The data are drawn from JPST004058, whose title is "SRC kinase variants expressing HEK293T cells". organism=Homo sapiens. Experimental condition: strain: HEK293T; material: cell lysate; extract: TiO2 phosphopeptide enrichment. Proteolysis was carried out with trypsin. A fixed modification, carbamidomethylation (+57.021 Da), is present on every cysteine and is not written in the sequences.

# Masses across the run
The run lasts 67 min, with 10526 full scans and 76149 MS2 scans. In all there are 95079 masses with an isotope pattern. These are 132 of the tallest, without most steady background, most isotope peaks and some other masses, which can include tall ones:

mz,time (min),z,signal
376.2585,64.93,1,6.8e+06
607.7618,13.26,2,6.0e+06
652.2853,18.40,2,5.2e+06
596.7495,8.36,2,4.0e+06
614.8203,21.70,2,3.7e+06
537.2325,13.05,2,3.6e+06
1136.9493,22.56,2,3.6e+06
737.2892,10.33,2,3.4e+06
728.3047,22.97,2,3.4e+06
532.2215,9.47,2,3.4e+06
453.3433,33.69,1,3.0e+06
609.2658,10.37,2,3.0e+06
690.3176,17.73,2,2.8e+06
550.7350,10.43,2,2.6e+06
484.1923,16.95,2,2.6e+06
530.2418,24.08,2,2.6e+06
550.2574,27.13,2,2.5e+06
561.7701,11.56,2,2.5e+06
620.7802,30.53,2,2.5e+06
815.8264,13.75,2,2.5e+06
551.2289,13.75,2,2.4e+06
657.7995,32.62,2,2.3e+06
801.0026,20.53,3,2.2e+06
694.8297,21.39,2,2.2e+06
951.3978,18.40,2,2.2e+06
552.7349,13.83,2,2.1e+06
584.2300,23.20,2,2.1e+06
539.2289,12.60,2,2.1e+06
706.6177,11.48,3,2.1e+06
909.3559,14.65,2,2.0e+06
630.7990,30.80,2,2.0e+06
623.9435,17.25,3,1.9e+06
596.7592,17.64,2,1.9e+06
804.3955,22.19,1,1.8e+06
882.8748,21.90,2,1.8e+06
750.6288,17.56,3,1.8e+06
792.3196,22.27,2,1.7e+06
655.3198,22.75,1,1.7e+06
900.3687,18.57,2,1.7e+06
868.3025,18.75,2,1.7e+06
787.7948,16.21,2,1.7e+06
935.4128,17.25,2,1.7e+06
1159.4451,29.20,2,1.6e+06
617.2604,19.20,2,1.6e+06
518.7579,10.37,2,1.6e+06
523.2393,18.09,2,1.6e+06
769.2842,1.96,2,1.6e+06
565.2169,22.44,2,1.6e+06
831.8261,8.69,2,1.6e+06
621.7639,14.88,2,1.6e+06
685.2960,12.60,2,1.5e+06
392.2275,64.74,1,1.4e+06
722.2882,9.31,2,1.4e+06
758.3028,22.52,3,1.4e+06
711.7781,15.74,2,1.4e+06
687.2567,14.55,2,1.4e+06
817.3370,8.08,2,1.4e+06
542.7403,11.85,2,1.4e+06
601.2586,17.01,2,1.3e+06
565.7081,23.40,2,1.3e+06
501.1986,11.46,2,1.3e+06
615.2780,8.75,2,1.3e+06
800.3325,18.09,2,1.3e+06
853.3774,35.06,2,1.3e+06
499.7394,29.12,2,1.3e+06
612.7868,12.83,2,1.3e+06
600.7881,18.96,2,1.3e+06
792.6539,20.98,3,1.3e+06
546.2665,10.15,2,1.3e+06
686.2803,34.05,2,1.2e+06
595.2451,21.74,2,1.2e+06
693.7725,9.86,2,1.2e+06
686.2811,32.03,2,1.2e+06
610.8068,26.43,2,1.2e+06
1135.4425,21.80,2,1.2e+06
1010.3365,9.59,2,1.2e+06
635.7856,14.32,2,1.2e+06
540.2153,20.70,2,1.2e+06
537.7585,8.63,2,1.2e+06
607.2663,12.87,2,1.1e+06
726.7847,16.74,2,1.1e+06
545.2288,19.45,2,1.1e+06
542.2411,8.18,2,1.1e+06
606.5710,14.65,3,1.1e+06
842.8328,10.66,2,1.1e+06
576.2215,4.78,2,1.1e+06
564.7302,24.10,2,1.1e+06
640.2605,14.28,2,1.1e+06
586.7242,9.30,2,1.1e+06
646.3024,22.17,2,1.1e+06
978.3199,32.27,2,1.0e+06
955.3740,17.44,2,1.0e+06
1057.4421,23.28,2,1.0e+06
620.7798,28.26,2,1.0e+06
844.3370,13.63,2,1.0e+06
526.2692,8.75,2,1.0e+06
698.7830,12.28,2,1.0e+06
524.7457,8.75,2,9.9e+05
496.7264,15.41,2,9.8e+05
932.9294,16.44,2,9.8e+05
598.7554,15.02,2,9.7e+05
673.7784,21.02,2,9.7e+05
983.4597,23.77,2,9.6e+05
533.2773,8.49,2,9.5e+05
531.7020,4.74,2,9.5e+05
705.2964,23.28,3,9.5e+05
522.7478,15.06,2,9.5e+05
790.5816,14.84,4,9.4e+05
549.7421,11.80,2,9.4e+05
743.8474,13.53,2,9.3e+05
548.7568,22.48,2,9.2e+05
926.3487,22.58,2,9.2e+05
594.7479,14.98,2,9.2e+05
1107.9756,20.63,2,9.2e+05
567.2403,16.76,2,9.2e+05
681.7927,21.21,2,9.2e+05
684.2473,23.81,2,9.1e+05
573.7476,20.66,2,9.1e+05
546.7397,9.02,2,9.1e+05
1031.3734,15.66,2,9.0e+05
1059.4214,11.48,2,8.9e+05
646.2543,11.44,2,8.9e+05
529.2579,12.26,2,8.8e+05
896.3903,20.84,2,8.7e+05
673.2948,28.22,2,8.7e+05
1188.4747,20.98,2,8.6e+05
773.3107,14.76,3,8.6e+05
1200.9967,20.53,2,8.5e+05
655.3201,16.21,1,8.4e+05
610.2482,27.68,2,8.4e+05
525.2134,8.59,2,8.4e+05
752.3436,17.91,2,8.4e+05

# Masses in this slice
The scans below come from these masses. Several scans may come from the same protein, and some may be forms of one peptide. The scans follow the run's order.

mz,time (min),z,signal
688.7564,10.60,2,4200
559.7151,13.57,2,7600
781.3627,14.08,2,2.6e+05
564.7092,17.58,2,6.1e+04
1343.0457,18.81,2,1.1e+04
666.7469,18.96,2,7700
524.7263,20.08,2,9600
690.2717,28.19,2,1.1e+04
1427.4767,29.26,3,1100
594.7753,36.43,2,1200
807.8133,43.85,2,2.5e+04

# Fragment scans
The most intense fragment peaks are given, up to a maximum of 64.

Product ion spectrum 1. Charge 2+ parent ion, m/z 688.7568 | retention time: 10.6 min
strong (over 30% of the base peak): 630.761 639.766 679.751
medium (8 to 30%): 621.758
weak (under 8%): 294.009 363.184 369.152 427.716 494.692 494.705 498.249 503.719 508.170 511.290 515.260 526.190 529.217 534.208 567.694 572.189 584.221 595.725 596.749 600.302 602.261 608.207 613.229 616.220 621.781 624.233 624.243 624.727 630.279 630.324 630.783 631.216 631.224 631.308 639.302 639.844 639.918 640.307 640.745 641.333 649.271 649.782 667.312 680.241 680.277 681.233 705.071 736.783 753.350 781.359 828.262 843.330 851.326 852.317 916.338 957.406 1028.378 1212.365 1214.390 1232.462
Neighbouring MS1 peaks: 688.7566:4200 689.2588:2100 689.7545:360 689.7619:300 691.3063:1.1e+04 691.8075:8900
Ions assigned:
363.184: y3
851.326: y7
494.692: y8 2+
595.725: y10 2+
624.233: y11 2+
526.190: b5
613.229: b6
572.189: b10 2+
753.350: y7-H3PO4
508.170: b5-H2O
916.338: b9-H3PO4
1212.365: b11-H2O
639.766: parent-H3PO4 2+
679.751: parent-H2O 2+
680.241: parent-NH3 2+
Candidates:
1. EGSDHSS[+79.9663]SFESK, probability 50%
2. EGSDHSSS[+79.9663]FESK, probability 30%
3. EGSDHS[+79.9663]SSFESK, probability 10%
4. EGSDHSSSFES[+79.9663]K, probability 10%
Too few site-determining ions to place the modification firmly.

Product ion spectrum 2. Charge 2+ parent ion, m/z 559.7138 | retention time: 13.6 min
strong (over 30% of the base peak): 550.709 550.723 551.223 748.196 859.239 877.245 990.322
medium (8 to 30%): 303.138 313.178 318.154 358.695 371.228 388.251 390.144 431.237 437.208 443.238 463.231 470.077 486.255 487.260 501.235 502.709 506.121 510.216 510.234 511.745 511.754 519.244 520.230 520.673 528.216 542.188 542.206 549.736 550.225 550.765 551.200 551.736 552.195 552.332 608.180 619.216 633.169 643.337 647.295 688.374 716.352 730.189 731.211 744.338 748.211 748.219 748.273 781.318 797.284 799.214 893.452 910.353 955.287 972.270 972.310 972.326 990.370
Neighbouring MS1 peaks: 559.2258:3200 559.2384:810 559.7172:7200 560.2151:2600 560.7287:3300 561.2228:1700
Ions assigned:
390.144: y2
633.169: y3
748.196: y4
877.245: y5
990.322: y6
371.228: b3
486.255: b4
972.310: b6
730.189: y4-H2O
955.287: b6-NH3
550.709: parent-H2O 2+
551.200: parent-NH3 2+
Candidates:
1. KLEDY[+79.9663]Y[+79.9663]K, probability 99%

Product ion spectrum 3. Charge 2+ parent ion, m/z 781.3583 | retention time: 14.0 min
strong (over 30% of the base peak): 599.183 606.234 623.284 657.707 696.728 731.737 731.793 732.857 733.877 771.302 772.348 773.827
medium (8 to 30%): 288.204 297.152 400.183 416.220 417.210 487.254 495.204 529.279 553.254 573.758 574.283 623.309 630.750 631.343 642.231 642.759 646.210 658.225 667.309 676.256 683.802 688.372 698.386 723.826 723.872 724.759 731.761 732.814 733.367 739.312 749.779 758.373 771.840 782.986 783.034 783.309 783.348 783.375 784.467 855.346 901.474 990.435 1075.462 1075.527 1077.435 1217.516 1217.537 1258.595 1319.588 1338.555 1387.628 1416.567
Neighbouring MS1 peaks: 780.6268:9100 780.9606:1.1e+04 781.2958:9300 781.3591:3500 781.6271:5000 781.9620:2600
Ions assigned:
288.204: y2
631.343: y5
688.372: y6
1075.462: y9
573.758: y10 2+
1217.537: y11
416.220: b4
487.254: b5
574.283: b6
1416.567: y13-NH3
772.348: parent-H2O 2+
Candidates:
1. KDTAASGY[+79.9663]GTQNIR, probability 95%

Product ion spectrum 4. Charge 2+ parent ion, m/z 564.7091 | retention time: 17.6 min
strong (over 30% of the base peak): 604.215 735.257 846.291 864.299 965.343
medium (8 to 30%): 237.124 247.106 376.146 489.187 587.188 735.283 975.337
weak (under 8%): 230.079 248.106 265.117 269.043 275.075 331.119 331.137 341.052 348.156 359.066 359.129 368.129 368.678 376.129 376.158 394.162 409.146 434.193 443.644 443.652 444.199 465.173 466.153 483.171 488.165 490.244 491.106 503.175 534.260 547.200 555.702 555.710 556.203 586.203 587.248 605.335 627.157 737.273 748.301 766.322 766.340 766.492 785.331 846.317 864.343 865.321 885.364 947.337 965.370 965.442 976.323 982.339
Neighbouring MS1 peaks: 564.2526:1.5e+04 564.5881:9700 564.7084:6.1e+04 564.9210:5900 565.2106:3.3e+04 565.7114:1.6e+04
Ions assigned:
489.187: y3
604.215: y4
735.257: y5
368.129: y5 2+
864.299: y6
965.343: y7
483.171: y7 2+
265.117: b2
394.162: b3
586.203: y4-H2O
587.188: y4-NH3
359.129: y5-H2O 2+
846.291: y6-H2O
947.337: y7-H2O
247.106: b2-H2O
376.146: b3-H2O
237.124: a2
555.702: parent-H2O 2+
556.203: parent-NH3 2+
359.066: DY[+79.9663] internal
Candidates:
1. YTEMDY[+79.9663]AR, probability 99%

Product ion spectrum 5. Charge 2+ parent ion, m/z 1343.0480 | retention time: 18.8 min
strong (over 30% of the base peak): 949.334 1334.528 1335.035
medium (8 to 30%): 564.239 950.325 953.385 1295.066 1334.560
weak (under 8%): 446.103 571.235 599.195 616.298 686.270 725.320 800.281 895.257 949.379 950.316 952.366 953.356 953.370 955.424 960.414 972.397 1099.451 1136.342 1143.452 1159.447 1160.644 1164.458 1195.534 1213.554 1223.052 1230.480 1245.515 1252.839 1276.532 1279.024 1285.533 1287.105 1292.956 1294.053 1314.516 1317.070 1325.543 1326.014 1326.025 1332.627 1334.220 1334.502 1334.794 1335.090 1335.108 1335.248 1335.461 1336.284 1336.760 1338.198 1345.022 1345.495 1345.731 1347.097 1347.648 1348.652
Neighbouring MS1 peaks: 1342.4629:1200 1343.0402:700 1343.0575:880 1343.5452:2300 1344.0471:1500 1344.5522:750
Ions assigned:
599.195: y4
800.281: y6
1230.480: y10
1345.495: y11
972.397: y16 2+
1279.024: y21 2+
1099.451: b9
725.320: b6-NH3
1195.534: b10-NH3
1294.053: parent-H3PO4 2+
1334.528: parent-NH3 2+
1335.035: parent-NH3 2+ 13C
Candidates:
1. QLQEDQENNLQDNQTSNSS[+79.9663]PCR, probability 80%
2. QLQEDQENNLQDNQTSNS[+79.9663]SPCR, probability 10%
Too few site-determining ions to place the modification firmly.

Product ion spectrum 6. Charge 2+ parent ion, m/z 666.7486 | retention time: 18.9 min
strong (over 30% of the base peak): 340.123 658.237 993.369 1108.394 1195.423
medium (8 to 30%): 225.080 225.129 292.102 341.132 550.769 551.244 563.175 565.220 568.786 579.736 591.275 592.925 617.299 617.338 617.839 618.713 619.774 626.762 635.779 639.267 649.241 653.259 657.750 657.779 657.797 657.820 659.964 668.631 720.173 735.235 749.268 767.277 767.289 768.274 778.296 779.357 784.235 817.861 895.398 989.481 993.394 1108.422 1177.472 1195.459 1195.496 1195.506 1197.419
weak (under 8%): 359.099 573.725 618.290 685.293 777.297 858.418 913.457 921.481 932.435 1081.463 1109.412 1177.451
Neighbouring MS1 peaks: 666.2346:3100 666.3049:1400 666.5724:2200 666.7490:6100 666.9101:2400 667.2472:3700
Ions assigned:
565.220: y3
767.277: y5
993.369: y7
1108.394: y8
1195.423: y9
340.123: b3
653.259: b6
768.274: b7
749.268: y5-H2O
657.750: parent-H2O 2+
658.237: parent-NH3 2+
Candidates:
1. HSDPESDFY[+79.9663]R, probability 99%

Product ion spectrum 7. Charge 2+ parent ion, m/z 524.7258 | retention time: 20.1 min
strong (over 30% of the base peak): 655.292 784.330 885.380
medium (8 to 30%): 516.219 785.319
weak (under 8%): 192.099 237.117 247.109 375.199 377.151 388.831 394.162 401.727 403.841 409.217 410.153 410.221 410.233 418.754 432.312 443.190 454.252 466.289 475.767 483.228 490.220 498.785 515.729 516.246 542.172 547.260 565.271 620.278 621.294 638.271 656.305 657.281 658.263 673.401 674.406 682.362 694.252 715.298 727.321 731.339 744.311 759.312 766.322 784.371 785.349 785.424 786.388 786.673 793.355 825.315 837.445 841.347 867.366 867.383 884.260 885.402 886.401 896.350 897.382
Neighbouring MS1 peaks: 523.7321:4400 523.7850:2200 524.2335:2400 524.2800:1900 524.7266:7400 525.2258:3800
Compared with scan 4, the neutral mass is about 79.97 Da lighter. Shared peaks include that scan's b3. Shifted by that mass, divided by the ion's charge: that scan's y3 to 409.217, y5 to 655.292, y6 to 784.330, y7 to 885.380, y7 2+ to 443.190.
Ions assigned:
409.217: y3
655.292: y5
784.330: y6
885.380: y7
443.190: y7 2+
394.162: b3
638.271: y5-NH3
766.322: y6-H2O
867.366: y7-H2O
247.109: b2-H2O
515.729: parent-H2O 2+
516.219: parent-NH3 2+
Candidates:
1. YTEMDYAR, probability 99%

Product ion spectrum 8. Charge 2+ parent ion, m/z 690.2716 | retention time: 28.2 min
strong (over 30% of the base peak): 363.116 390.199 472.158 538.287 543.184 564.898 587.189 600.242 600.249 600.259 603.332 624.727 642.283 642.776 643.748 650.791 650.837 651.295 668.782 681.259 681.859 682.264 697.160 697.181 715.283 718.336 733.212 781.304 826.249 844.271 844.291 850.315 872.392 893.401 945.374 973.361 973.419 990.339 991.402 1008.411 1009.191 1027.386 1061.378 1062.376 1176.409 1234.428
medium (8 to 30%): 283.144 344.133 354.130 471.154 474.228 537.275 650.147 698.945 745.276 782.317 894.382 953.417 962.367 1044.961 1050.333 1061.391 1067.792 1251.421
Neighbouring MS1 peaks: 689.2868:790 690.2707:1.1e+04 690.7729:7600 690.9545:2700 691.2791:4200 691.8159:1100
Ions assigned:
390.199: y4
537.275: y5
1008.411: y8
1251.421: y9
600.242: b4
990.339: b6
1061.378: b7
1176.409: b8
1234.428: y9-NH3
826.249: b5-NH3
344.133: a2
681.259: parent-H2O 2+
Candidates:
1. KY[+79.9663]DIY[+79.9663]FADGK, probability 99%

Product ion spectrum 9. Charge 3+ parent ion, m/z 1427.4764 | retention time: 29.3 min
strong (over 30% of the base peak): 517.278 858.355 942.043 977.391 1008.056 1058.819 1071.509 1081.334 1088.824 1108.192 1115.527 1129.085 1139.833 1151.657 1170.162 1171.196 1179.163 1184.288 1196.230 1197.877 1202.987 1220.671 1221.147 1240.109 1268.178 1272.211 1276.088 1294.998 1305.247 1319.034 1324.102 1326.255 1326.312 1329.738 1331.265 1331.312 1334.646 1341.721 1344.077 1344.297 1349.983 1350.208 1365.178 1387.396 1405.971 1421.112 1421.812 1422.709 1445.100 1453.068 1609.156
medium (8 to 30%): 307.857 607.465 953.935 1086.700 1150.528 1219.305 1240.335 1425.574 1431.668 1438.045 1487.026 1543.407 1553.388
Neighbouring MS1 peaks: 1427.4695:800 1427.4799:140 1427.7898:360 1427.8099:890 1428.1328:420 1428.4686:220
Ions assigned: -
Candidates: no reliable match

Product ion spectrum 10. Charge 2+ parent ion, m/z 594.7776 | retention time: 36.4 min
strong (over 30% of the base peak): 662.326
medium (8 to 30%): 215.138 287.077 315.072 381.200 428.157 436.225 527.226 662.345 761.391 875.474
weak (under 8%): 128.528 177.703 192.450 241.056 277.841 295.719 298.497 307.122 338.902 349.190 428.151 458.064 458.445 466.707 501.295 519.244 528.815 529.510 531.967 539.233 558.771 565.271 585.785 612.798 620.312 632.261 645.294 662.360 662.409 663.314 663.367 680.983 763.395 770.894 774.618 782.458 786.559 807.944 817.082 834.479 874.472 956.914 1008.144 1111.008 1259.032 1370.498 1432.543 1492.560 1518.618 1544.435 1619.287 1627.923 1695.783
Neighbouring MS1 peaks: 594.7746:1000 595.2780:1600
Ions assigned:
436.225: y3
565.271: y4
662.326: y5
761.391: y6
381.200: y6 2+
874.472: y7
315.072: b2
428.157: b3
527.226: b4
645.294: y5-NH3
287.077: a2
Candidates:
1. AY[+79.9663]LVPENFR, probability 99%

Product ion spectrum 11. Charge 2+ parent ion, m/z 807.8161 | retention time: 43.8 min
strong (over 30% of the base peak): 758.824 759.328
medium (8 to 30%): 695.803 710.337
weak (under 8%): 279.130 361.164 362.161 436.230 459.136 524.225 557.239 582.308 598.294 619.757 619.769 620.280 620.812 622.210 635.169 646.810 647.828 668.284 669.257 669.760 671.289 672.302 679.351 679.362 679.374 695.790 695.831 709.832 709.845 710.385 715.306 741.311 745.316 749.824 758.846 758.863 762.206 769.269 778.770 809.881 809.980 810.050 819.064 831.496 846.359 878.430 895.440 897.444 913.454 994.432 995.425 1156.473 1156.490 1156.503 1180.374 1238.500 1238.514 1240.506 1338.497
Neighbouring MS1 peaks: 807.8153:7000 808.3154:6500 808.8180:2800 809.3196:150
Ions assigned:
279.130: y2
582.308: y4
679.362: y5
846.359: y6
1156.490: y8
695.803: y10 2+
459.136: b4
622.210: b5
769.269: b6
1180.374: b9
895.440: y7-H3PO4
598.294: y9-H3PO4 2+
646.810: y10-H3PO4 2+
361.164: b4-H3PO4
524.225: b5-H3PO4
671.289: b6-H3PO4
1238.514: b10-H3PO4
619.757: b10-H3PO4 2+
668.284: b11-H3PO4 2+
758.824: parent-H3PO4 2+
759.328: parent-H3PO4 2+ 13C
Candidates:
1. GS[+79.9663]PHYFS[+79.9663]PFRPY, probability 99%

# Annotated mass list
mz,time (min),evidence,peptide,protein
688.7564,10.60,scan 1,EGSDHSS[+79.9663]SFESK (site uncertain),PHF3
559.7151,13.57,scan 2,KLEDY[+79.9663]Y[+79.9663]K,STXBP3
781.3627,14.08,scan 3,KDTAASGY[+79.9663]GTQNIR,NOSIP
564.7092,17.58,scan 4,YTEMDY[+79.9663]AR,MRTO4
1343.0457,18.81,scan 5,QLQEDQENNLQDNQTSNSS[+79.9663]PCR (site uncertain),PHF3
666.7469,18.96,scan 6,HSDPESDFY[+79.9663]R,SUPT7L
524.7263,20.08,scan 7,YTEMDYAR,MRTO4
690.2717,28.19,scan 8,KY[+79.9663]DIY[+79.9663]FADGK,ZNF598
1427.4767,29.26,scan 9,unassigned,-
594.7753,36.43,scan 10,AY[+79.9663]LVPENFR,ZNF598
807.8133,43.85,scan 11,GS[+79.9663]PHYFS[+79.9663]PFRPY,SRSF9

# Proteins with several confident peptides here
- Scans 1 and 5: 2 peptides of PHD finger protein 3 (PHF3, Q92576). These scans cover residues 700-711 and 1596-1617 of its 2039 residues.
- Scans 8 and 10: 2 peptides of E3 ubiquitin-protein ligase ZNF598 (ZNF598, Q86UK7). These scans cover residues 97-106 and 746-754 of its 904 residues.